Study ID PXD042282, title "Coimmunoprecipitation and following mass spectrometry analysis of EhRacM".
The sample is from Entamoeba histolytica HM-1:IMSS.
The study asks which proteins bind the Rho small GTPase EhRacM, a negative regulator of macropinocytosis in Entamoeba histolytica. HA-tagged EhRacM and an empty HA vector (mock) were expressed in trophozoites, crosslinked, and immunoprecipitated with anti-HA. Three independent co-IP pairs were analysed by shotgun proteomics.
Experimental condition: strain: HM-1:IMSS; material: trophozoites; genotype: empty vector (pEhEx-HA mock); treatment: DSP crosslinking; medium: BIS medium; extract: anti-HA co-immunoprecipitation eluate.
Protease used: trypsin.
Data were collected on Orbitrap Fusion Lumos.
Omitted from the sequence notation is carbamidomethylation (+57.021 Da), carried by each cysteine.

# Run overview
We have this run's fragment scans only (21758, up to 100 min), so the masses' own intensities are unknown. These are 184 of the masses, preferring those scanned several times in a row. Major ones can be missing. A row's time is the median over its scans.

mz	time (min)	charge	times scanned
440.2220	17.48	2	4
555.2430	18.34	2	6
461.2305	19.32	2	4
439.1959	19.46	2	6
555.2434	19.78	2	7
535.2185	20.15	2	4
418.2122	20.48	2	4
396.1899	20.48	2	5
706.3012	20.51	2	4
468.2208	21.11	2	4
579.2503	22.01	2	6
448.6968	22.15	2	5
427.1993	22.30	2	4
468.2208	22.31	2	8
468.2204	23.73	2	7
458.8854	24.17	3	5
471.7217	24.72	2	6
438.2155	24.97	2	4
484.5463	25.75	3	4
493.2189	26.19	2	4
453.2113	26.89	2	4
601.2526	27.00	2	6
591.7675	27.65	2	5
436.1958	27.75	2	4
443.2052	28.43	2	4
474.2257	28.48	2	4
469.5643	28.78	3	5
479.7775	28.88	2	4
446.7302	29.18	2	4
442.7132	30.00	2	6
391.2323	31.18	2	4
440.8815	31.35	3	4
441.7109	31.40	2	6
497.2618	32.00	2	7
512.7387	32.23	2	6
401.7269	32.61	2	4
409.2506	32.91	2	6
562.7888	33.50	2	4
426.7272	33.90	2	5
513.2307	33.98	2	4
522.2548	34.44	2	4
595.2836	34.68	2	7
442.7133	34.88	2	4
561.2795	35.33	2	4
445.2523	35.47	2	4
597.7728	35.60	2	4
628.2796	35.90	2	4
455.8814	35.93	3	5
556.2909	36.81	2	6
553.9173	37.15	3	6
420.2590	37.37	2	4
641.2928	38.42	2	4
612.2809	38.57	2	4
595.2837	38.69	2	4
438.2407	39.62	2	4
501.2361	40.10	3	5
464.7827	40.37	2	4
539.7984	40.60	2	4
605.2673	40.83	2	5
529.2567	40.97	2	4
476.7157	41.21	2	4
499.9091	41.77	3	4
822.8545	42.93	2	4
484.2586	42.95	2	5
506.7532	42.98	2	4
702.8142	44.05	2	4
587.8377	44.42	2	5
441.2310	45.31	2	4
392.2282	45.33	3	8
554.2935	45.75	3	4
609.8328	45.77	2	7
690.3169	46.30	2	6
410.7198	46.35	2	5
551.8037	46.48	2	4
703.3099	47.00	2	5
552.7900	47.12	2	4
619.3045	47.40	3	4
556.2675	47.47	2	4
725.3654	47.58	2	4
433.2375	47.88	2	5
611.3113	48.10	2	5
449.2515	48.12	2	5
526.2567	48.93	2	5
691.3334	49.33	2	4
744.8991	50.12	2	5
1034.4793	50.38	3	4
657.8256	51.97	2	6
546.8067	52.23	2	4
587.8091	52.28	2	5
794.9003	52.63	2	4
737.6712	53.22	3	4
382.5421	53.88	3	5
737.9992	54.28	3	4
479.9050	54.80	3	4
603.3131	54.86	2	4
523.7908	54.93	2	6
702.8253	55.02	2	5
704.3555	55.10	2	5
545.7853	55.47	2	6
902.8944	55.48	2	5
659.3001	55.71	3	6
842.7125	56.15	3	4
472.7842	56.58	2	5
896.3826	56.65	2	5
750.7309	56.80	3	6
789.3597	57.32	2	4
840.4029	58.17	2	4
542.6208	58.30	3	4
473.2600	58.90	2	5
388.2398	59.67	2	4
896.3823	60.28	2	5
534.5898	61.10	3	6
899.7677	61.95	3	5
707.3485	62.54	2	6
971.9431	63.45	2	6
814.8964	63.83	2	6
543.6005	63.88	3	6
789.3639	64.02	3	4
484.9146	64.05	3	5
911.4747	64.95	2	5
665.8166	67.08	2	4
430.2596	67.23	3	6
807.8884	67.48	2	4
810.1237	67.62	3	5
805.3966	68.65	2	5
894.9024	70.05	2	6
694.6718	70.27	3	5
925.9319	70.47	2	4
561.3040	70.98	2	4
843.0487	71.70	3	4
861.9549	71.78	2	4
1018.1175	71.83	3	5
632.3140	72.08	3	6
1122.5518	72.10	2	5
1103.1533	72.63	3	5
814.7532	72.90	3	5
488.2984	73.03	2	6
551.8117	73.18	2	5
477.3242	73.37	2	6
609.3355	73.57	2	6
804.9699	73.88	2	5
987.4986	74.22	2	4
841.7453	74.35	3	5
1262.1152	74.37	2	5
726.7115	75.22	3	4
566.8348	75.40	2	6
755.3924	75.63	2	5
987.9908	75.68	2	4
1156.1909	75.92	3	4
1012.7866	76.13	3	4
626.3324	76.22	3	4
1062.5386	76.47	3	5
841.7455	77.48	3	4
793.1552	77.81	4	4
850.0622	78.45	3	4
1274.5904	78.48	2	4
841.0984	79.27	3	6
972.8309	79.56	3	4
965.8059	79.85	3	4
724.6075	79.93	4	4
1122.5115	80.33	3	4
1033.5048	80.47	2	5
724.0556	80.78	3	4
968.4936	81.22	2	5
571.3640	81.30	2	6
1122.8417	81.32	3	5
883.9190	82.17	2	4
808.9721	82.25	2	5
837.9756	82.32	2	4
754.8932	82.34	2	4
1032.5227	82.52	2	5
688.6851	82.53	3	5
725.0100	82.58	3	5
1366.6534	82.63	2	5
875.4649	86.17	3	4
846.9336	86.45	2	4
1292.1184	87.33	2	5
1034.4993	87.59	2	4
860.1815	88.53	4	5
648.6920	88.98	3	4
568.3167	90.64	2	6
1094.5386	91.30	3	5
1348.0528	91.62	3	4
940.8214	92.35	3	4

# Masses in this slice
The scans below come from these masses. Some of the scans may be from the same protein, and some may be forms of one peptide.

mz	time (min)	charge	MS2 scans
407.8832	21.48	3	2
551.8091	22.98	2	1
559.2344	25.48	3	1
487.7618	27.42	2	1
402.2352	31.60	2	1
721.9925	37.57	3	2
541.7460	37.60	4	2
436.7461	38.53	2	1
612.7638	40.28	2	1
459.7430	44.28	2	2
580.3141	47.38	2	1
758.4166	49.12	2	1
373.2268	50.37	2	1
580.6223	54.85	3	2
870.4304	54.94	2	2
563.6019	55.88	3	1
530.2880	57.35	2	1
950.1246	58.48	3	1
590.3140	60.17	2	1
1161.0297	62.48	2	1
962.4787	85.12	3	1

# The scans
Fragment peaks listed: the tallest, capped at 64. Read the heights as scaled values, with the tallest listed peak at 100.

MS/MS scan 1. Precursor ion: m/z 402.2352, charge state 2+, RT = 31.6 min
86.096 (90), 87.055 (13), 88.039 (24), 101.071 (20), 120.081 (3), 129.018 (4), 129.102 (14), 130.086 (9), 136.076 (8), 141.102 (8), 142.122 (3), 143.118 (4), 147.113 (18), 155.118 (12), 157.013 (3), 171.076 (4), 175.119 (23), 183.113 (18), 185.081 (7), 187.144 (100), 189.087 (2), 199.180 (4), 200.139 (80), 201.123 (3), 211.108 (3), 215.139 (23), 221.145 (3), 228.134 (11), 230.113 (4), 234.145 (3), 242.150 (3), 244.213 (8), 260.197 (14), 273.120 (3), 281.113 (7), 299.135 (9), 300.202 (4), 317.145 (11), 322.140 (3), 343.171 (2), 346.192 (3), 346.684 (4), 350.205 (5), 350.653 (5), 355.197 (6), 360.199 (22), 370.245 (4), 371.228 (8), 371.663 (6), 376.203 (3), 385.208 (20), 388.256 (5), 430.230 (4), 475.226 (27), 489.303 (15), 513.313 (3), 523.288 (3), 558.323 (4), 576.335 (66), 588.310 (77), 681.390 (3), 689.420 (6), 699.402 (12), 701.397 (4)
Matched peaks:
86.096: immonium L/I
87.055: a1
101.071: immonium Q
129.102: y1-H2O
130.086: y1-NH3
147.113: y1
200.139: a2
211.108: b2-NH3
228.134: b2
260.197: y2
299.135: STQ-H2O internal
317.145: STQ internal
370.245: y3-H2O
371.228: y3-NH3
388.256: y3
430.230: LSTQ internal
489.303: y4
558.323: y5-H2O
576.335: y5
689.420: y6
Proposed sequence: NLSTQLK
Estimated confidence: 99%
Source protein: Uncharacterized protein (EHI_083620, C4M946)
Probably mixed in: TLIDNAR, 2+, precursor 401.73. Ions: y1 175.119, b2 215.139, y3 360.199, y4 475.226, y5 588.310, y6 701.397

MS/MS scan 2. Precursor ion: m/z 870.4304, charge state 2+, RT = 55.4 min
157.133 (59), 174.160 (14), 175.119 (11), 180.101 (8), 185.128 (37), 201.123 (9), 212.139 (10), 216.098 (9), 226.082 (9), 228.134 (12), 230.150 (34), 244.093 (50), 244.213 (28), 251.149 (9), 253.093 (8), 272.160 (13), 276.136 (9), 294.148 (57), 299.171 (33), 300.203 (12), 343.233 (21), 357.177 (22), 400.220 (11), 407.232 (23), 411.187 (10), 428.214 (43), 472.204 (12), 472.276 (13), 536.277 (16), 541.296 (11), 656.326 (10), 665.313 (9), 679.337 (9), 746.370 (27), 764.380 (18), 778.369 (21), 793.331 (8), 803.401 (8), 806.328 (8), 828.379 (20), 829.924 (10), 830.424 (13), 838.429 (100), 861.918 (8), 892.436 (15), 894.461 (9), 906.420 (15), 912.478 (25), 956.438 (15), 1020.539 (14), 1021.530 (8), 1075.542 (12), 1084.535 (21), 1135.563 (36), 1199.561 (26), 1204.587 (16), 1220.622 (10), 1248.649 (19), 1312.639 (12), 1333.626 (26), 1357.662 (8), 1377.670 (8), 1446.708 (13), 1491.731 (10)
Matched peaks:
157.133: a2
185.128: b2
216.098: NE-CO internal
226.082: NE-H2O internal
228.134: LN internal
230.150: y2-CH4SO
244.093: NE internal
276.136: y2-H2O
294.148: y2
299.171: b3
343.233: y3-CH4SO
357.177: LNE internal
400.220: a4
407.232: y3
411.187: b4-NH3
428.214: b4
472.204: NELD internal
472.276: y4-CH4SO
536.277: y4
541.296: b5
656.326: b6
665.313: y5
746.370: y12-CH4SO^2
764.380: y6-CH4SO
778.369: y12^2
828.379: y6
838.429: prec-CH4SO^2
861.918: prec-NH3^2
892.436: y7-CH4SO
894.461: b8-H2O
912.478: b8
956.438: y7
1020.539: y8-CH4SO
1075.542: b9
1084.535: y8
1135.563: y9-CH4SO
1199.561: y9
1204.587: b10
1248.649: y10-CH4SO
1312.639: y10
1333.626: b11
1446.708: b12
1491.731: y12-CH4SO
Proposed sequence: ALNELDKQYEELM[Oxidation]K
Estimated confidence: 99%
Source protein: Uncharacterized protein (EHI_083620, C4M946)

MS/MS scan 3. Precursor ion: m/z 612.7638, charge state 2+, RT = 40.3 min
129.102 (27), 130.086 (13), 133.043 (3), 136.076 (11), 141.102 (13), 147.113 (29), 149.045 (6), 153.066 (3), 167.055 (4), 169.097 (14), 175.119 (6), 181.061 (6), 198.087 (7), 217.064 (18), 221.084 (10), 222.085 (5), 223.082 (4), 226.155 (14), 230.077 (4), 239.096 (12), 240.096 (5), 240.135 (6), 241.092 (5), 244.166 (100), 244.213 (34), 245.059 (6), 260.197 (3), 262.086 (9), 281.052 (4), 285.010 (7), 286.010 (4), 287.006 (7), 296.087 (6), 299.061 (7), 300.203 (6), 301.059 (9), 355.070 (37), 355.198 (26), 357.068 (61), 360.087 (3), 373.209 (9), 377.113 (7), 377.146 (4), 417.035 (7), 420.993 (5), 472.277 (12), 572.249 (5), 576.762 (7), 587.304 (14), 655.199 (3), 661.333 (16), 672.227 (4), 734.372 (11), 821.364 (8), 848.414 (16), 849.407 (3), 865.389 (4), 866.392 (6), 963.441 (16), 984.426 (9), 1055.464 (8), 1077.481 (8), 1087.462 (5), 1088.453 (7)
Matched peaks:
129.102: y1-H2O
130.086: y1-NH3
147.113: y1
198.087: b2-CH4SO
226.155: y2-H2O
244.166: y2
245.059: b2-NH3
262.086: b2
355.198: y3-H2O
360.087: b3-NH3
373.209: y3
377.113: b3
377.146: DNF internal
472.277: y4
587.304: y5
734.372: y6
848.414: y7
963.441: y8
1077.481: y9
Proposed sequence: M[Oxidation]NDNFDVEPK
Estimated confidence: 99%
Source protein: Uncharacterized protein (EHI_083620, C4M946)

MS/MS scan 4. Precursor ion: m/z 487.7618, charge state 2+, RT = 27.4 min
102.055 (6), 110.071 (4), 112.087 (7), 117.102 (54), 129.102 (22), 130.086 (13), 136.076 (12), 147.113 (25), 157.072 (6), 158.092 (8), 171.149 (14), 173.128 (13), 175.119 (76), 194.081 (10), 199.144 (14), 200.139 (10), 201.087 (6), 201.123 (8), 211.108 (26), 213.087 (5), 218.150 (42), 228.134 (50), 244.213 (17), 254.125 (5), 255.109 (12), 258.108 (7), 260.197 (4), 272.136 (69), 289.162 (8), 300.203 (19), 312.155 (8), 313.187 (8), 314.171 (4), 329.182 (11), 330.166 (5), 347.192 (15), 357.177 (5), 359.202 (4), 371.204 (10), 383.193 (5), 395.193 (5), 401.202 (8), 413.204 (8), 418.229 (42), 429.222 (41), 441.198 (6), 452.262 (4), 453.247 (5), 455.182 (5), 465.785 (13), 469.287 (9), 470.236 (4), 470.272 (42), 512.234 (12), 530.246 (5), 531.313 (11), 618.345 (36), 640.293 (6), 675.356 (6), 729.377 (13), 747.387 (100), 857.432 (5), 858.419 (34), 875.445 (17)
Matched peaks:
102.055: immonium E
129.102: y1-H2O
130.086: y1-NH3
147.113: y1
200.139: a2
201.087: AE internal
201.123: y2-NH3
211.108: b2-NH3
218.150: y2
228.134: b2
258.108: QE internal
314.171: IAE internal
329.182: a3
330.166: y3-NH3
347.192: y3
357.177: b3
401.202: y4-NH3
418.229: y4
429.222: y8-H2O^2
531.313: y5
618.345: y6
729.377: y7-H2O
747.387: y7
857.432: y8-H2O
858.419: y8-NH3
875.445: y8
Proposed sequence: VQESIAEAK
Estimated confidence: 99%
Source protein: Uncharacterized protein (EHI_083620, C4M946)

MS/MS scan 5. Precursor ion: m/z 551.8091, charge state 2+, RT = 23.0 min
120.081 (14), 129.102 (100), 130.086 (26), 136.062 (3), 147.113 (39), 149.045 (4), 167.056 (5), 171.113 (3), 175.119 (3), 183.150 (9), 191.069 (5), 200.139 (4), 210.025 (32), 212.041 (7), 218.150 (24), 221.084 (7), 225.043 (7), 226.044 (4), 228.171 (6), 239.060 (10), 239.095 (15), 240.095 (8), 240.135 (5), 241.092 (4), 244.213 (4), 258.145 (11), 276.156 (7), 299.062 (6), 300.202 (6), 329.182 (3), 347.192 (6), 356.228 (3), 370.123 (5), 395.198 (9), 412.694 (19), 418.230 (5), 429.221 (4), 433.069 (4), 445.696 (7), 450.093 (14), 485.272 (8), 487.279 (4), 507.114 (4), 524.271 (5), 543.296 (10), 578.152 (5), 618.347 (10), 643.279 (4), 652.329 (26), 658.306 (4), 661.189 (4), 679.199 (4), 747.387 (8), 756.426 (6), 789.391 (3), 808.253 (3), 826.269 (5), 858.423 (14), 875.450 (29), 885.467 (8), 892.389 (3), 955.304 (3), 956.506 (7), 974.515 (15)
Against scan 4, this peptide measures about 128.09 Da heavier. Recurring here: that scan's y1, y2, y3, y4, y6, y7 and y8. Moved by the same mass: that scan's b2 to 356.228 (b3 here), b3 to 485.272 (b4 here).
Matched peaks:
129.102: y1-H2O
130.086: y1-NH3
147.113: y1
200.139: y2-H2O
218.150: y2
228.171: b2
329.182: y3-H2O
347.192: y3
356.228: b3
418.230: y4
429.221: y8-H2O^2
485.272: b4
543.296: prec-NH3^2
618.347: y6
747.387: y7
756.426: b7
858.423: y8-NH3
875.450: y8
885.467: b8
956.506: b9
974.515: y9
Proposed sequence: KVQESIAEAK
Estimated confidence: 99%
Source protein: Uncharacterized protein (EHI_083620, C4M946)

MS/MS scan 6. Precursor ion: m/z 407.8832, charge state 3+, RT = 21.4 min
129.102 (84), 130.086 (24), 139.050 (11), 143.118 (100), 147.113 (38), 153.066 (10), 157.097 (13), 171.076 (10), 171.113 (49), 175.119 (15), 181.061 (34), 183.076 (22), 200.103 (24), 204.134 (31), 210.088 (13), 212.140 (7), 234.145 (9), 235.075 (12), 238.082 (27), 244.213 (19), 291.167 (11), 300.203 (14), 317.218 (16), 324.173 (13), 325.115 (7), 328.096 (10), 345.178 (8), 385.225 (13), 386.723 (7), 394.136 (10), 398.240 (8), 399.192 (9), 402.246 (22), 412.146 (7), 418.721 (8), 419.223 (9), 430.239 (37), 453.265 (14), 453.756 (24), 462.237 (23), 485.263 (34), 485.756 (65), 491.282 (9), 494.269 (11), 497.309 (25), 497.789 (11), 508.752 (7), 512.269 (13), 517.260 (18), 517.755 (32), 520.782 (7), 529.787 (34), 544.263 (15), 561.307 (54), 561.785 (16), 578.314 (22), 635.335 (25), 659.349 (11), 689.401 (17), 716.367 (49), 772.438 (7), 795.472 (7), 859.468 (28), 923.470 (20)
Matched peaks:
129.102: y1-H2O
130.086: y1-NH3
143.118: a2
147.113: y1
171.113: b2
204.134: y2
317.218: y3
386.723: y7-CH4SO^2
418.721: y7^2
430.239: y8-CH4SO^2
462.237: y8^2
497.309: y5-CH4SO
517.260: y9-H2O^2
517.755: y9-NH3^2
529.787: y10-CH4SO^2
561.307: y5
561.785: y10^2
689.401: y6
772.438: y7-CH4SO
859.468: y8-CH4SO
923.470: y8
Proposed sequence: VAQSM[Oxidation]KPM[Oxidation]LGK
Estimated confidence: 99%
Source protein: Uncharacterized protein (EHI_083620, C4M946)

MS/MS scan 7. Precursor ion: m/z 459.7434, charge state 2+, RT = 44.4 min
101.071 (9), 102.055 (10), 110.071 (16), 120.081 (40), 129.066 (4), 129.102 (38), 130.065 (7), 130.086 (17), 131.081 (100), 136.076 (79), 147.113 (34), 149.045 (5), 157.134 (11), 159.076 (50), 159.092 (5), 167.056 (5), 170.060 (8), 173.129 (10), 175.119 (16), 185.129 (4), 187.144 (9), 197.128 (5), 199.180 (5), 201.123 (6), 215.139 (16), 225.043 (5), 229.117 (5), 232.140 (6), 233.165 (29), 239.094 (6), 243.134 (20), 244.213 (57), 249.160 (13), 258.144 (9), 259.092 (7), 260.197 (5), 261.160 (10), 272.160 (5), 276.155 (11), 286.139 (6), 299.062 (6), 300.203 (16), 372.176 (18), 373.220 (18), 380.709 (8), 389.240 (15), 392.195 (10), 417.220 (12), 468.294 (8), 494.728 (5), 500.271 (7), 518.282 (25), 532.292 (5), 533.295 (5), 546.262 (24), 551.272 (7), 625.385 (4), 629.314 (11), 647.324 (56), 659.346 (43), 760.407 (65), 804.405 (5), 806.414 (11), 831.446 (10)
Matched peaks:
102.055: immonium E
129.102: y1-H2O
130.086: y1-NH3
131.081: a2
147.113: y1
159.076: b2
258.144: y2-H2O
272.160: b3
276.155: y2
372.176: LEE internal
380.709: y6^2
389.240: y3
500.271: y4-H2O
518.282: y4
629.314: y5-H2O
647.324: y5
760.407: y6
831.446: y7
Proposed sequence: SALEELEK
Estimated confidence: 99%
Source protein: Uncharacterized protein (EHI_083620, C4M946)

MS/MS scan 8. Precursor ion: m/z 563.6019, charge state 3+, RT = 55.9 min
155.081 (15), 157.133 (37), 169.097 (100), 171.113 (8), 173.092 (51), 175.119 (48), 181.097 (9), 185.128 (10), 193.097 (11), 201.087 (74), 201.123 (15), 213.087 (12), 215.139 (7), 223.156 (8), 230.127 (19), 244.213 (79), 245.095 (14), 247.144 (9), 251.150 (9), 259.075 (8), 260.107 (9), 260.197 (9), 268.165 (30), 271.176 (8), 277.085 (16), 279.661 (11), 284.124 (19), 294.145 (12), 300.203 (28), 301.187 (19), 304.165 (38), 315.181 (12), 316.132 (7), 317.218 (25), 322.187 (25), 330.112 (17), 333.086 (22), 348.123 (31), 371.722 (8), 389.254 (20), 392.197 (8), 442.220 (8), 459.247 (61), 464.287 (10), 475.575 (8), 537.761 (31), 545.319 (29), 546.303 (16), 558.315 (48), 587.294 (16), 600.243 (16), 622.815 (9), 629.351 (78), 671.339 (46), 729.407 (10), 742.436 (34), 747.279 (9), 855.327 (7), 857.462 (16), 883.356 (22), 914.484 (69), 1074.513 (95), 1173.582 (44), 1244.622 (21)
Matched peaks:
157.133: IA-CO internal
169.097: PA internal
171.113: AV internal
173.092: a2
175.119: y1
185.128: IA internal
201.087: b2
230.127: y3^2
245.095: M[Oxidation]P internal
259.075: EM[Oxidation]-H2O internal
260.107: VC internal
268.165: PAV internal
277.085: EM[Oxidation] internal
279.661: y4^2
284.124: b3-CH4SO
315.181: y5^2
316.132: M[Oxidation]PA internal
322.187: y2
330.112: b3-H2O
333.086: CGD internal
348.123: b3
371.722: y6^2
442.220: y3-NH3
459.247: y3
537.761: y9^2
558.315: y4
587.294: y10^2
600.243: PAVCGD internal
622.815: y11^2
629.351: y5
671.339: y12^2
742.436: y6
857.462: y7
883.356: b9-CH4SO
914.484: y8
1074.513: y9
1173.582: y10
1244.622: y11
Proposed sequence: AEM[Oxidation]PAVCGDIAVHFR
Estimated confidence: 99%
Source protein: Uncharacterized protein (EHI_083620, C4M946)

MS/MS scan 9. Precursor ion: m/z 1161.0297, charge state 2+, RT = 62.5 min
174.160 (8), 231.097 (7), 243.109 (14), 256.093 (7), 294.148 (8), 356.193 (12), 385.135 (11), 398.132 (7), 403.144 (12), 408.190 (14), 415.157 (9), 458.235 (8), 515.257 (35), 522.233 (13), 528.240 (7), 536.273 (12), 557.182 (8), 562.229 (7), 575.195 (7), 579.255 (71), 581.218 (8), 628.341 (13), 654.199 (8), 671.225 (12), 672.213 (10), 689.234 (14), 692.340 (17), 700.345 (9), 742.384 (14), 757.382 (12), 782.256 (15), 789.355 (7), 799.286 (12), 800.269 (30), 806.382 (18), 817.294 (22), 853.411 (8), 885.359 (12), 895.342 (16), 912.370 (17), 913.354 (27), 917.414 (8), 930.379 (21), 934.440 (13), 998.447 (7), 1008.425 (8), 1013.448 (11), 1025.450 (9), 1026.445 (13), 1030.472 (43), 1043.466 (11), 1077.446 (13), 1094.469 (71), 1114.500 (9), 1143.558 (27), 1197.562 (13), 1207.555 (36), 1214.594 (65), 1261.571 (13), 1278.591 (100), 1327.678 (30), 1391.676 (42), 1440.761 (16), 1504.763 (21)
Matched peaks:
231.097: TE internal
243.109: NQ internal
256.093: b3-H2O
294.148: y2
356.193: NQL internal
385.135: b4-H2O
403.144: b4
408.190: y3
415.157: GDNQ internal
458.235: y4-CH4SO
515.257: y5-CH4SO
522.233: y4
557.182: b6-H2O
562.229: y5-NH3
575.195: b6
579.255: y5
628.341: y6-CH4SO
671.225: b7-H2O
672.213: b7-NH3
689.234: b7
692.340: y6
742.384: y7-CH4SO
789.355: y7-NH3
799.286: b8-H2O
800.269: b8-NH3
806.382: y7
817.294: b8
912.370: b9-H2O
913.354: b9-NH3
917.414: y8-NH3
930.379: b9
934.440: y8
1025.450: b10-H2O
1026.445: b10-NH3
1030.472: y9-CH4SO
1043.466: b10
1077.446: y9-NH3
1094.469: y9
1114.500: b11
1143.558: y10-CH4SO
1207.555: y10
1214.594: y11-CH4SO
1261.571: y11-NH3
1278.591: y11
1327.678: y12-CH4SO
1391.676: y12
1440.761: y13-CH4SO
1504.763: y13
Proposed sequence: GDTEGDNQLIAICQNIGNNM[Oxidation]K
Estimated confidence: 99%
Source protein: Uncharacterized protein (EHI_083620, C4M946)

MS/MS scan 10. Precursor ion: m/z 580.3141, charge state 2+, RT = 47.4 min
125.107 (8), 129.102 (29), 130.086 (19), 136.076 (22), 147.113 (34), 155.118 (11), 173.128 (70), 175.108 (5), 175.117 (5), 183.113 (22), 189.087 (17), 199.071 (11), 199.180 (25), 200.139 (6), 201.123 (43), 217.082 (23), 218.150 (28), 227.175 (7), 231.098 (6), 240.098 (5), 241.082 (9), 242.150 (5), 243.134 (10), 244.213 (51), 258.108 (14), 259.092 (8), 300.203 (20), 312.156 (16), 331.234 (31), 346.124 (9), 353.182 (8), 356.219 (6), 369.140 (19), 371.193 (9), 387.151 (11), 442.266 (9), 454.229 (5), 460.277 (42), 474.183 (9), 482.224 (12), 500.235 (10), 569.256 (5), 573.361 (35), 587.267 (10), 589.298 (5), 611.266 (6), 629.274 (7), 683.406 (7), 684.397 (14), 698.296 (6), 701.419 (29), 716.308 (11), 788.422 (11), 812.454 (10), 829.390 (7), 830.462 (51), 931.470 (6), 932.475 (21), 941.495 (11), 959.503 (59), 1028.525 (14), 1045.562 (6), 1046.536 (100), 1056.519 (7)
Matched peaks:
129.102: y1-H2O
130.086: y1-NH3
147.113: y1
173.128: a2
183.113: b2-H2O
189.087: SE-CO internal
199.071: SE-H2O internal
200.139: y2-H2O
201.123: b2
217.082: SE internal
218.150: y2
231.098: EE-CO internal
240.098: EQ-H2O internal
241.082: EE-H2O internal
242.150: QI internal
243.134: IE internal
258.108: EQ internal
259.092: EE internal
312.156: b3-H2O
331.234: y3
346.124: SEE internal
353.182: EQI-H2O internal
356.219: IEL internal
369.140: EEQ-H2O internal
371.193: EQI internal
387.151: EEQ internal
442.266: y4-H2O
460.277: y4
474.183: SEEQ internal
500.235: EEQI internal
569.256: b5-H2O
573.361: y5
587.267: b5
683.406: y6-H2O
684.397: y6-NH3
701.419: y6
812.454: y7-H2O
829.390: b7
830.462: y7
941.495: y8-H2O
959.503: y8
1028.525: y9-H2O
1046.536: y9
Proposed sequence: LSEEQIELAK
Estimated confidence: 99%
Source protein: Uncharacterized protein (EHI_083620, C4M946)

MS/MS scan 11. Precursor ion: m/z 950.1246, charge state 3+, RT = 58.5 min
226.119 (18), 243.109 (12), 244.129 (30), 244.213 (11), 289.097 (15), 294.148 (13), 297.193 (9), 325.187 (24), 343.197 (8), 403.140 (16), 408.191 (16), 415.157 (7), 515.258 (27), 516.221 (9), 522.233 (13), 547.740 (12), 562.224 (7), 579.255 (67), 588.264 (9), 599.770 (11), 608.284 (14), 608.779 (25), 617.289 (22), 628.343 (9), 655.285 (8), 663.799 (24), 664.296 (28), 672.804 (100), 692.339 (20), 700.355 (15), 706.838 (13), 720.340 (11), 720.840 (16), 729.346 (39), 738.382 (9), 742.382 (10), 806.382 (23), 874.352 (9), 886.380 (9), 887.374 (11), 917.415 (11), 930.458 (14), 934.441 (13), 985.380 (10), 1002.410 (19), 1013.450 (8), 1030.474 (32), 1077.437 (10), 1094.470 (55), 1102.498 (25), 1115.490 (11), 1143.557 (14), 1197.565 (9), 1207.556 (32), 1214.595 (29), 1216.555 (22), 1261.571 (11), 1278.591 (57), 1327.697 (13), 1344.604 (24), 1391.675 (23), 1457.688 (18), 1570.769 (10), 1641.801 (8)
Compared with scan 9, this peptide measures about 527.31 Da heavier. Shared peaks include that scan's y5, y6, y7, y8, y9, y10, y11 and y12. Shifted by that mass: scan 9's b4 to 930.458 (b10 here), b6 to 1102.498 (b12 here), b8 to 1344.604 (b14 here), b9 to 1457.688 (b15 here), b10 to 1570.769 (b16 here).
Matched peaks:
226.119: b3-H2O
243.109: NQ internal
244.129: b3
289.097: CQ internal
294.148: y2
325.187: b4-H2O
343.197: b4
403.140: CQN internal
408.191: y3
415.157: GDNQ internal
515.258: y5-CH4SO
516.221: ICQN internal
522.233: y4
547.740: y9^2
562.224: y5-NH3
579.255: y5
599.770: b13-H2O^2
608.779: b13^2
628.343: y6-CH4SO
663.799: b14-H2O^2
664.296: b14-NH3^2
672.804: b14^2
692.339: y6
700.355: b8
720.340: b15-H2O^2
720.840: b15-NH3^2
729.346: b15^2
742.382: y7-CH4SO
806.382: y7
917.415: y8-NH3
930.458: b10
934.441: y8
1030.474: y9-CH4SO
1077.437: y9-NH3
1094.470: y9
1102.498: b12
1143.557: y10-CH4SO
1207.556: y10
1214.595: y11-CH4SO
1261.571: y11-NH3
1278.591: y11
1344.604: b14
1391.675: y12
1457.688: b15
1570.769: b16
1641.801: b17
Proposed sequence: AATVGKGDTEGDNQLIAICQNIGNNM[Oxidation]K
Estimated confidence: 99%
Source protein: Uncharacterized protein (EHI_083620, C4M946)

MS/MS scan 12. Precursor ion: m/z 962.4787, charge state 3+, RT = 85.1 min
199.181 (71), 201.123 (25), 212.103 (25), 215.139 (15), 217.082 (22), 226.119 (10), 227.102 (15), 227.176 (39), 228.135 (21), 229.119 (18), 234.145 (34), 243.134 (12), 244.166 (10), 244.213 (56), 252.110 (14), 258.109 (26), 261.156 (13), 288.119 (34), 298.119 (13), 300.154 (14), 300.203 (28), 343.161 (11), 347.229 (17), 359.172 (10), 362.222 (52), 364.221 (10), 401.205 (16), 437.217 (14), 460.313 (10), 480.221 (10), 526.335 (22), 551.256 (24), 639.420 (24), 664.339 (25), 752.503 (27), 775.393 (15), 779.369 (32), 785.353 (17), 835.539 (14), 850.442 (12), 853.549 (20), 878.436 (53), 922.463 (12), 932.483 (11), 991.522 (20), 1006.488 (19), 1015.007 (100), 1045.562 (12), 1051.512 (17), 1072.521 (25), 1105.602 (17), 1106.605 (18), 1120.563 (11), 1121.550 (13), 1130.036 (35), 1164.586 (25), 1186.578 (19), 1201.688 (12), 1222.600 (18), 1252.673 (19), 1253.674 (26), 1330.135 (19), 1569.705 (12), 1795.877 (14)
Matched peaks:
199.181: a2
227.176: b2
234.145: y2
288.119: TDA internal
300.154: DAL internal
347.229: y3
401.205: LTDA internal
460.313: y4
1006.488: y17-NH3^2
1015.007: y17^2
1072.521: y18^2
1130.036: y19^2
1186.578: y20^2
1330.135: y23^2
1569.705: b14
Proposed sequence: LLTDALDDPELDEETRNQIEDLISK
Estimated confidence: 90%
Source protein: Uncharacterized protein (EHI_083620, C4M946)

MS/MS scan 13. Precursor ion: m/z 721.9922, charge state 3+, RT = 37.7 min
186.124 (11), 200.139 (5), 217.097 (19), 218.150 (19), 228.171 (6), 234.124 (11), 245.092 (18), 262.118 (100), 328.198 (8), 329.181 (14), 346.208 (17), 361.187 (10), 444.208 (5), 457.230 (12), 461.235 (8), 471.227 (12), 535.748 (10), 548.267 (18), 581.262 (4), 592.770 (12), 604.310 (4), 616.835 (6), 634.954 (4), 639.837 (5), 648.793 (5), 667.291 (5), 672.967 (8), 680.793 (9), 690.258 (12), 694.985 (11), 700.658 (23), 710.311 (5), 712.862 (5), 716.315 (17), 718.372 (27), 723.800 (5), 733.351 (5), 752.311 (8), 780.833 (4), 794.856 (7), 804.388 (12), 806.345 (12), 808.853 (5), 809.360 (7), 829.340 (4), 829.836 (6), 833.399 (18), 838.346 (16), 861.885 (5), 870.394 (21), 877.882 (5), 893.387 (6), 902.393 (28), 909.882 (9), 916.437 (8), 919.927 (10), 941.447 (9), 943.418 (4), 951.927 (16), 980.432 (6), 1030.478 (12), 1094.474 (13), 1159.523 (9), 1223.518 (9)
Matched peaks:
200.139: y2-H2O
218.150: y2
228.171: VK internal
234.124: a2
245.092: b2-NH3
262.118: b2
328.198: y3-H2O
329.181: y3-NH3
346.208: y3
361.187: b3
444.208: y4-NH3
461.235: y4
471.227: b8^2
535.748: b9^2
548.267: y5
592.770: b10^2
604.310: b5
634.954: y17^3
648.793: y12-CH4SO^2
672.967: y18^3
680.793: y12^2
700.658: prec-CH4SO^3
716.315: y13^2
718.372: y7
723.800: b12^2
733.351: b6
752.311: b13^2
780.833: y14^2
804.388: b7
806.345: y15-CH4SO^2
808.853: b14^2
809.360: b14^2 13C
829.340: y15-H2O^2
829.836: y15-NH3^2
833.399: y8
838.346: y15^2
870.394: y16-CH4SO^2
893.387: y16-H2O^2
902.393: y16^2
909.882: b16^2
916.437: y9-CH4SO
919.927: y17-CH4SO^2
941.447: b8
943.418: y17-NH3^2
951.927: y17^2
980.432: y9
1030.478: y10-CH4SO
1094.474: y10
1159.523: y11-CH4SO
1223.518: y11
Proposed sequence: FNVKDEAHENM[Oxidation]DGLSDQAK
Estimated confidence: 99%
Source protein: Uncharacterized protein (EHI_083620, C4M946)

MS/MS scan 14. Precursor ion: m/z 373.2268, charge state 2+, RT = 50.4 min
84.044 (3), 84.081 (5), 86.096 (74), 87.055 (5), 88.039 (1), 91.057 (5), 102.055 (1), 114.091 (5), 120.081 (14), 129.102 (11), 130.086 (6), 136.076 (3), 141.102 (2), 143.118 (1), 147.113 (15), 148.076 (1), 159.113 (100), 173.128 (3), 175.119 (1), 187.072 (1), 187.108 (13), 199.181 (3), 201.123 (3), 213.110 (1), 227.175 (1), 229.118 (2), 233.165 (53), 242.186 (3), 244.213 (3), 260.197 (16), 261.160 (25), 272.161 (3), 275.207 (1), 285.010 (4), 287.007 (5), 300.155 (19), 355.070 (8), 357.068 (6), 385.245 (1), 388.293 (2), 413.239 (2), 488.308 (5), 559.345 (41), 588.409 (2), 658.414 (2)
Matched peaks:
84.081: immonium K-NH3
86.096: immonium L/I
88.039: immonium D
129.102: y1-H2O
130.086: y1-NH3
147.113: y1
159.113: a2
187.072: AD internal
187.108: b2
199.181: IL-CO internal
201.123: DI-CO internal
227.175: IL internal
229.118: DI internal
242.186: y2-H2O
260.197: y2
300.155: ADI internal
413.239: ADIL internal
488.308: y4
559.345: y5
658.414: y6
Proposed sequence: SVADILK
Estimated confidence: 50%
Other contenders: SVADLIK - 50%
The sequence fits with Ile and with Leu.
Source protein: Uncharacterized protein (EHI_083620, C4M946)

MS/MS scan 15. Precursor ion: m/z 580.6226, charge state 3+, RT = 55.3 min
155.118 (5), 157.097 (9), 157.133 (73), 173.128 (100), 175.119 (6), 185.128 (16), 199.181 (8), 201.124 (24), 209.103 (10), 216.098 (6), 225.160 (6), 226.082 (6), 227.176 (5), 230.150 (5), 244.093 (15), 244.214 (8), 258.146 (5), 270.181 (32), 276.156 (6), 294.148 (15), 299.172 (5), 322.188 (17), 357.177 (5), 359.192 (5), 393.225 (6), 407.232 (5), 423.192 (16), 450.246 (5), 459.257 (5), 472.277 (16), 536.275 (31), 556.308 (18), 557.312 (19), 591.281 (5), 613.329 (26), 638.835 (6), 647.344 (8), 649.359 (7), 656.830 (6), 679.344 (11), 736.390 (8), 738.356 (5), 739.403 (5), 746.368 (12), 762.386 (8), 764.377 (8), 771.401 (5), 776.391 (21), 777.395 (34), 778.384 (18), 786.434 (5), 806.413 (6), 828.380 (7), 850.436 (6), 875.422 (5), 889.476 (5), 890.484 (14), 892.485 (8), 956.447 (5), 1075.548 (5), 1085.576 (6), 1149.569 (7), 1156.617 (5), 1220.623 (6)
Same neutral mass as scan 2, in a different charge state and at about the same time. Shared peaks include scan 2's b2, b3, b9, y2, y3, y4, y6 and y7.
Matched peaks:
157.133: a2
185.128: b2
230.150: y2-CH4SO
294.148: y2
299.172: b3
357.177: LNE internal
407.232: y3
472.277: y4-CH4SO
536.275: y4
591.281: y9-H2O^2
656.830: y10^2
828.380: y6
956.447: y7
1075.548: b9
Proposed sequence: ALNELDKQYEELM[Oxidation]K
Estimated confidence: 99%
Source protein: Uncharacterized protein (EHI_083620, C4M946)
Probably mixed in: TVAIHAGLENSIIM[Oxidation]EK, 3+, precursor 581.31. Ions: b2 201.124, y2 276.156, y3 423.192, y5 649.359, y6 736.390, y7 850.436, b9 892.485, y11 1220.623

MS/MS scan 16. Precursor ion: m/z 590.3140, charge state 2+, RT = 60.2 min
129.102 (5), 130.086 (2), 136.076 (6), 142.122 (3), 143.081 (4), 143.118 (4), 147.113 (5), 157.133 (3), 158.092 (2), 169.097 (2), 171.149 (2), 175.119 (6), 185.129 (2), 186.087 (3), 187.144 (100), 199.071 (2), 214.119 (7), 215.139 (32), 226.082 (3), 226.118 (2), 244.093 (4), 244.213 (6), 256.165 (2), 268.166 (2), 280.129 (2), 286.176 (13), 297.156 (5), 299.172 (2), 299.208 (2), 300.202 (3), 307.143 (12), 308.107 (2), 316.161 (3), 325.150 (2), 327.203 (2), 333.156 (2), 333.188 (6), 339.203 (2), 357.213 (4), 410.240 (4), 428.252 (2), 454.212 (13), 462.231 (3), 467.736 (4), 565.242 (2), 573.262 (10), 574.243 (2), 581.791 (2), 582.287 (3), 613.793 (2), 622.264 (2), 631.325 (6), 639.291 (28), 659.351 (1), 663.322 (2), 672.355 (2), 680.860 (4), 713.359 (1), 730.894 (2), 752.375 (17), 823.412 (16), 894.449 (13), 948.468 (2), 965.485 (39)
Matched peaks:
129.102: y1-H2O
130.086: y1-NH3
143.081: AA internal
147.113: y1
157.133: IA-CO internal
158.092: GQ-CO internal
185.129: IA internal
186.087: GQ internal
187.144: a2
214.119: AAA internal
215.139: b2
256.165: IAA internal
268.166: b3-H2O
286.176: b3
299.172: IGQ internal
307.143: y2
308.107: FC internal
327.203: IAAA internal
333.156: GQF internal
339.203: b4-H2O
357.213: b4
410.240: b5-H2O
428.252: b5
454.212: y3
565.242: y4-NH3
622.264: y5-NH3
639.291: y5
752.375: y6
823.412: y7
894.449: y8
948.468: y9-NH3
965.485: y9
Proposed sequence: TIAAAIGQFCK
Estimated confidence: 99%
Source protein: Uncharacterized protein (EHI_083620, C4M946)

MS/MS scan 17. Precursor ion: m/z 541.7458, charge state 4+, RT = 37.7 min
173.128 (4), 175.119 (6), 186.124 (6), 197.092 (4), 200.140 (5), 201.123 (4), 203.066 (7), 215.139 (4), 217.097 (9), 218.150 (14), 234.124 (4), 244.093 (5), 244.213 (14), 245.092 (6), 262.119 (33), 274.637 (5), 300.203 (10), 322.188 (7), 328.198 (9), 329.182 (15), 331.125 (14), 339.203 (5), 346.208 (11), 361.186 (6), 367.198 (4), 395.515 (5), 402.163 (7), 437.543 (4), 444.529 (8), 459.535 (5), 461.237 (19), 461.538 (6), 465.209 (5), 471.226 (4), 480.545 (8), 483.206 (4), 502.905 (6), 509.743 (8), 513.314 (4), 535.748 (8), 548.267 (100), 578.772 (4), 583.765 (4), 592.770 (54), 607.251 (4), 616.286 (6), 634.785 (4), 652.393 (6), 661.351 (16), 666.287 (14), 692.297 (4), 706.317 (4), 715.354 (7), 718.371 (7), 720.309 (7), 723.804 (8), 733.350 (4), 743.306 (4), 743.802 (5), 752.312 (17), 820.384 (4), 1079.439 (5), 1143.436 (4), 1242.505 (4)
Same neutral mass as scan 13, in a different charge state and at about the same time. Recurring here: that scan's b10^2, b12^2, b13^2, y2, y3, y4, y5 and y7.
Matched peaks:
200.140: y2-H2O
201.123: y2-NH3
203.066: SD internal
218.150: y2
234.124: a2
244.093: EN internal
245.092: b2-NH3
262.119: b2
274.637: y5^2
328.198: y3-H2O
329.182: y3-NH3
331.125: SDQ internal
346.208: y3
361.186: b3
395.515: b10^3
402.163: SDQA internal
444.529: b11^3
461.237: y4
471.226: b8^2
535.748: b9^2
548.267: y5
583.765: b10-H2O^2
592.770: b10^2
661.351: y6
666.287: b11^2
718.371: y7
723.804: b12^2
733.350: b6
743.306: b13-H2O^2
743.802: b13-NH3^2
752.312: b13^2
Proposed sequence: FNVKDEAHENM[Oxidation]DGLSDQAK
Estimated confidence: 99%
Source protein: Uncharacterized protein (EHI_083620, C4M946)

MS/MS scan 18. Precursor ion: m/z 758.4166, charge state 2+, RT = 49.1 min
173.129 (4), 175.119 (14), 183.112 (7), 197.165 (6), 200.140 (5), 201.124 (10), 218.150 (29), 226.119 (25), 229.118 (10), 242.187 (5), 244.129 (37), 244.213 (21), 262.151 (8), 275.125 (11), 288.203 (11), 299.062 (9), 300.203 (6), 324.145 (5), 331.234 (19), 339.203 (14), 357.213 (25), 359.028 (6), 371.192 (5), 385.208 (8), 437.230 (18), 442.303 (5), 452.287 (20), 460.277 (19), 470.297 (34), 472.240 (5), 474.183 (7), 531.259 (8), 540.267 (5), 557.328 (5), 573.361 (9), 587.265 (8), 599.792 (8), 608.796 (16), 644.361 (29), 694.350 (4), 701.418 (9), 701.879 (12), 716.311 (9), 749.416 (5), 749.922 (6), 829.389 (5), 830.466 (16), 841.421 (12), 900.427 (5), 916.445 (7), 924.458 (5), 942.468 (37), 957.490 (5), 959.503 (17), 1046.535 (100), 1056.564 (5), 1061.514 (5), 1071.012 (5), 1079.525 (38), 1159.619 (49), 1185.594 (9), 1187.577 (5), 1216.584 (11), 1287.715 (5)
Relative to scan 10, this peptide measures about 356.20 Da heavier. The peaks in common include scan 10's y2, y3, y4, y5, y6, y7, y8 and y9. Shifted by that mass: scan 10's b2 to 557.328 (b5 here), b7 to 1185.594 (b10 here).
Matched peaks:
200.140: y2-H2O
201.124: a2
218.150: y2
229.118: b2
242.187: KL internal
244.129: DK internal
331.234: y3
339.203: b3-H2O
357.213: b3
371.192: EQI internal
442.303: a4
452.287: b4-H2O
460.277: y4
470.297: b4
472.240: b8^2
474.183: SEEQ internal
557.328: b5
573.361: y5
644.361: y11^2
701.418: y6
701.879: y12^2
749.416: prec-H2O^2
749.922: prec-H2O^2 13C
830.466: y7
959.503: y8
1046.535: y9
1056.564: b9
1159.619: y10
1185.594: b10
1287.715: y11
Proposed sequence: IDKLSEEQIELAK
Estimated confidence: 99%
Source protein: Uncharacterized protein (EHI_083620, C4M946)

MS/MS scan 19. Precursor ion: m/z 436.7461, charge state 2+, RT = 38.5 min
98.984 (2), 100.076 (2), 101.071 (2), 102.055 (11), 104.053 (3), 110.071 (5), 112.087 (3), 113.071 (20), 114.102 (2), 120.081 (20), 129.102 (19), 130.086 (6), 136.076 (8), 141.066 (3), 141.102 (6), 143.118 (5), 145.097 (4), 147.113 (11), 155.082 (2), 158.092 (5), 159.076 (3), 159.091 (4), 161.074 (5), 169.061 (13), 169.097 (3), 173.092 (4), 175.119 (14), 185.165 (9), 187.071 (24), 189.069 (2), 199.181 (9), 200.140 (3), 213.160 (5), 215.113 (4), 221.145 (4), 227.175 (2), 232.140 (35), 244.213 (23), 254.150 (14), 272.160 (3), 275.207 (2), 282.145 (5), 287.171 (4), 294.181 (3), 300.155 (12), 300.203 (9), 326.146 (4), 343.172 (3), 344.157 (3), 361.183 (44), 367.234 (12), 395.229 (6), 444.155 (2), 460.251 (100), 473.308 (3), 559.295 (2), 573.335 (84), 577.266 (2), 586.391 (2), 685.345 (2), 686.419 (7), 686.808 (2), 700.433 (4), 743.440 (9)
Matched peaks:
102.055: a1
112.087: immonium R-NH3
158.092: y1-NH3
159.076: a2
169.061: b2-H2O
175.119: y1
185.165: IV-CO internal
187.071: b2
199.181: II-CO internal
213.160: IV internal
215.113: y2-NH3
227.175: II internal
232.140: y2
272.160: a3
282.145: b3-H2O
287.171: y5^2
300.155: b3
343.172: y3-H2O
344.157: y3-NH3
361.183: y3
395.229: b4-H2O
460.251: y4
573.335: y5
686.419: y6
743.440: y7
Proposed sequence: EGIIVEGR
Estimated confidence: 99%
Source protein: Uncharacterized protein (EHI_083620, C4M946)

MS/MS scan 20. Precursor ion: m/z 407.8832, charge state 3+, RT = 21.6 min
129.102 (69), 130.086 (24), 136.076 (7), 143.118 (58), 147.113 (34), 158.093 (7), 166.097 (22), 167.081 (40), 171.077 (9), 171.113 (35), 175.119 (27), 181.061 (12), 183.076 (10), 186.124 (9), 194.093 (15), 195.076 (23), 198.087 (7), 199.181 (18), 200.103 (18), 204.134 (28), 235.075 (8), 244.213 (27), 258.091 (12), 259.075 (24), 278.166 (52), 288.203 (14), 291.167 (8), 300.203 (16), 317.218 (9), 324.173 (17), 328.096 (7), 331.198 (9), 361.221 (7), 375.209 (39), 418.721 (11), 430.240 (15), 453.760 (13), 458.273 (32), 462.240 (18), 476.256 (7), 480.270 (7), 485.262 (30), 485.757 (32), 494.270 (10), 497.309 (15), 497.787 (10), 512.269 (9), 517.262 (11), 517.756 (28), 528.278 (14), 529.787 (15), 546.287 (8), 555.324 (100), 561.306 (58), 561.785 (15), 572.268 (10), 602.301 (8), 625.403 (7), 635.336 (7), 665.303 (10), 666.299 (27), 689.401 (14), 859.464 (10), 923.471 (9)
The same precursor as scan 6 and at about the same time. Shared peaks include scan 6's y2, y3, y5, y6, y7^2, y8, y8^2 and y10^2.
Matched peaks:
129.102: y1-H2O
130.086: y1-NH3
143.118: a2
147.113: y1
171.113: b2
186.124: y2-H2O
204.134: y2
317.218: y3
418.721: y7^2
430.240: y8-CH4SO^2
462.240: y8^2
497.309: y5-CH4SO
517.262: y9-H2O^2
517.756: y9-NH3^2
529.787: y10-CH4SO^2
561.306: y5
561.785: y10^2
625.403: y6-CH4SO
689.401: y6
923.471: y8
Proposed sequence: VAQSM[Oxidation]KPM[Oxidation]LGK
Estimated confidence: 99%
Source protein: Uncharacterized protein (EHI_083620, C4M946)

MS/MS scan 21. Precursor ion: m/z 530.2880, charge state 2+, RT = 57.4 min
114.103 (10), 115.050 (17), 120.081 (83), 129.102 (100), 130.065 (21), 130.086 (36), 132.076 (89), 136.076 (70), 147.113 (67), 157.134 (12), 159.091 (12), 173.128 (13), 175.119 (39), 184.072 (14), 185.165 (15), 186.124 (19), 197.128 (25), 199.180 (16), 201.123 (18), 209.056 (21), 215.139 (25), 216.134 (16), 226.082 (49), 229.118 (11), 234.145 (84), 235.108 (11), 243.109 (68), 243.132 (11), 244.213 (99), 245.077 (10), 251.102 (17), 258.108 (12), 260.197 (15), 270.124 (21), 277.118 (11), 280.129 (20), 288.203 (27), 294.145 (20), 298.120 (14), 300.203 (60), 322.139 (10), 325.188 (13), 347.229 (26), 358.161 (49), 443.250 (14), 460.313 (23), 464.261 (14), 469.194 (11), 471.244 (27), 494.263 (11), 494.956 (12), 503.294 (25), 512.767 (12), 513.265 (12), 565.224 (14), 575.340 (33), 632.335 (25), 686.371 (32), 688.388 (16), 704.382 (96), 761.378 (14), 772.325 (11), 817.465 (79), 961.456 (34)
Against scan 12, the neutral mass is about 1825.85 Da lighter. The peaks in common include scan 12's y2, y3 and y4.
Matched peaks:
129.102: y1-H2O
130.086: y1-NH3
147.113: y1
216.134: y2-H2O
226.082: b2-NH3
234.145: y2
243.109: b2
347.229: y3
358.161: IED internal
460.313: y4
464.261: y8-H2O^2
471.244: IEDL internal
575.340: y5
686.371: y6-H2O
704.382: y6
817.465: y7
Proposed sequence: NQIEDLISK
Estimated confidence: 99%
Source protein: Uncharacterized protein (EHI_083620, C4M946)

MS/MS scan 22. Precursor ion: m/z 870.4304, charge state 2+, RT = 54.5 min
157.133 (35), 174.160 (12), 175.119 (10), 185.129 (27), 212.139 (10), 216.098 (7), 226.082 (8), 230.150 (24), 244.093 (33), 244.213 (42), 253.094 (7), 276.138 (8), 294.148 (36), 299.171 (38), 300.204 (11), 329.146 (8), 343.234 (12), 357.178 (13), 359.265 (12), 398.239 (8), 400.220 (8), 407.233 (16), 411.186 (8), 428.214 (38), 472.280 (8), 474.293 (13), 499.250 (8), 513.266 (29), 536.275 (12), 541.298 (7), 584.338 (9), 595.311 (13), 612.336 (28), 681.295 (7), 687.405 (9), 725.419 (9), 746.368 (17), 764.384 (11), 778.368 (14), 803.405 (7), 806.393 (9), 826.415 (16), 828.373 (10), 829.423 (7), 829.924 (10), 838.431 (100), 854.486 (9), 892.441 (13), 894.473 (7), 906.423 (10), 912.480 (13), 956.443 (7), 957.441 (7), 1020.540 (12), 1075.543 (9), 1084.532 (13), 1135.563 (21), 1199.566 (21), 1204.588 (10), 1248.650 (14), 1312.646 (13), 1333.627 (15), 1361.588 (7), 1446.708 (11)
The same precursor as scan 2. The peaks in common include that scan's y3, y4, y6, y7, y8, y9, y10 and y12^2.
Matched peaks:
157.133: a2
185.129: b2
230.150: y2-CH4SO
276.138: y2-H2O
294.148: y2
299.171: b3
343.234: y3-CH4SO
357.178: LNE internal
400.220: a4
407.233: y3
411.186: b4-NH3
428.214: b4
472.280: y4-CH4SO
536.275: y4
541.298: b5
746.368: y12-CH4SO^2
764.384: y6-CH4SO
778.368: y12^2
828.373: y6
838.431: prec-CH4SO^2
892.441: y7-CH4SO
894.473: b8-H2O
912.480: b8
956.443: y7
957.441: y7 13C
1020.540: y8-CH4SO
1075.543: b9
1084.532: y8
1135.563: y9-CH4SO
1199.566: y9
1204.588: b10
1248.650: y10-CH4SO
1312.646: y10
1333.627: b11
1446.708: b12
Proposed sequence: ALNELDKQYEELM[Oxidation]K
Estimated confidence: 99%
Source protein: Uncharacterized protein (EHI_083620, C4M946)

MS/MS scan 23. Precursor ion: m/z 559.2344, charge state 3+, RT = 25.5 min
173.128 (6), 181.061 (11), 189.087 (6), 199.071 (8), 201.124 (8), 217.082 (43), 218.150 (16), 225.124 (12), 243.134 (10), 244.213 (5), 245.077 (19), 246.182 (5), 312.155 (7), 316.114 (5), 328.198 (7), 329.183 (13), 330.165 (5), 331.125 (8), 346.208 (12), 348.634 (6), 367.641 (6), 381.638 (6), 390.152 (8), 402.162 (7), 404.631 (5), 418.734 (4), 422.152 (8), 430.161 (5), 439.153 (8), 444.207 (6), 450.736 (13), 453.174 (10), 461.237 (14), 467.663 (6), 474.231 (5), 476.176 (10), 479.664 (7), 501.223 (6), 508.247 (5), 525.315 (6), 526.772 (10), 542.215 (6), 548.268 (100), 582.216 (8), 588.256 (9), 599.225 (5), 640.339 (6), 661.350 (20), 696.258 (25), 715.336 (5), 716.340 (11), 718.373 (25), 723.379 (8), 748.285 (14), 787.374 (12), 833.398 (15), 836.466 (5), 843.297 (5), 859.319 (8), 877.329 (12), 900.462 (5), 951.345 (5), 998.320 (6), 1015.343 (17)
Compared with scan 17, this peptide measures about 488.27 Da lighter. Shared peaks include scan 17's y2, y3, y4, y5, y6 and y7. Moved by the same mass, divided by the ion's charge: that scan's b6 to 245.077 (b2 here), b10^2 to 348.634 (b6^2 here), b11^2 to 422.152 (b7^2 here), b12^2 to 479.664 (b8^2 here).
Matched peaks:
201.124: y2-NH3
217.082: a2
218.150: y2
245.077: b2
316.114: b3
328.198: y3-H2O
329.183: y3-NH3
331.125: SDQ internal
346.208: y3
348.634: b6^2
402.162: SDQA internal
422.152: b7^2
444.207: y4-NH3
453.174: b4
461.237: y4
479.664: b8^2
548.268: y5
582.216: b5
599.225: b11-H2O^2
661.350: y6
696.258: b6
718.373: y7
833.398: y8
843.297: b7
951.345: b9-CH4SO
998.320: b9-NH3
1015.343: b9
Proposed sequence: DEAHENM[Oxidation]DGLSDQAK
Estimated confidence: 99%
Source protein: Uncharacterized protein (EHI_083620, C4M946)
Probably mixed in: TDLM[Oxidation]DHAAVK, 2+, precursor 558.77. Ions: y2 246.182, b3 330.165, y5 525.315, y6 640.339, y7 787.374, y8 900.462

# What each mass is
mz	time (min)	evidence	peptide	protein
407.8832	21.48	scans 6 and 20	VAQSM[Oxidation]KPM[Oxidation]LGK	Uncharacterized protein (C4M946)
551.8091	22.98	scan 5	KVQESIAEAK	Uncharacterized protein (C4M946)
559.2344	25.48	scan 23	DEAHENM[Oxidation]DGLSDQAK	Uncharacterized protein (C4M946)
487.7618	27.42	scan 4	VQESIAEAK	Uncharacterized protein (C4M946)
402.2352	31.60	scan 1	NLSTQLK	Uncharacterized protein (C4M946)
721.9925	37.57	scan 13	FNVKDEAHENM[Oxidation]DGLSDQAK	Uncharacterized protein (C4M946)
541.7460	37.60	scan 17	FNVKDEAHENM[Oxidation]DGLSDQAK	Uncharacterized protein (C4M946)
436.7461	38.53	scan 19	EGIIVEGR	Uncharacterized protein (C4M946)
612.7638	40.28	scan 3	M[Oxidation]NDNFDVEPK	Uncharacterized protein (C4M946)
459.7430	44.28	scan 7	SALEELEK	Uncharacterized protein (C4M946)
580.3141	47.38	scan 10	LSEEQIELAK	Uncharacterized protein (C4M946)
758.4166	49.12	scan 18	IDKLSEEQIELAK	Uncharacterized protein (C4M946)
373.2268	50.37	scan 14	SVADILK (I or L uncertain)	Uncharacterized protein (C4M946)
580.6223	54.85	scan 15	ALNELDKQYEELM[Oxidation]K	Uncharacterized protein (C4M946)
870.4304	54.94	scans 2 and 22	ALNELDKQYEELM[Oxidation]K	Uncharacterized protein (C4M946)
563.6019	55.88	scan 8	AEM[Oxidation]PAVCGDIAVHFR	Uncharacterized protein (C4M946)
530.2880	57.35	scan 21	NQIEDLISK	Uncharacterized protein (C4M946)
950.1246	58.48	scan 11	AATVGKGDTEGDNQLIAICQNIGNNM[Oxidation]K	Uncharacterized protein (C4M946)
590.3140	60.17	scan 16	TIAAAIGQFCK	Uncharacterized protein (C4M946)
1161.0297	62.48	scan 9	GDTEGDNQLIAICQNIGNNM[Oxidation]K	Uncharacterized protein (C4M946)
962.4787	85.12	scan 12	LLTDALDDPELDEETRNQIEDLISK	Uncharacterized protein (C4M946)

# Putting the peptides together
- Scans 1, 2, 3, 4, 5, 6, 7, 8, 9, 10, 11, 12, 13, 14, 15, 16, 17, 18, 19, 20, 21, 22 and 23: 19 peptides of Uncharacterized protein (EHI_083620, C4M946). These scans cover residues 969-976, 1007-1019, 1044-1054, 1169-1178, 1206-1219, 1243-1252, 1333-1357, 1436-1454, 1499-1505, 1526-1540, 1552-1570, 1597-1603 and 1610-1636 of its 1653 residues.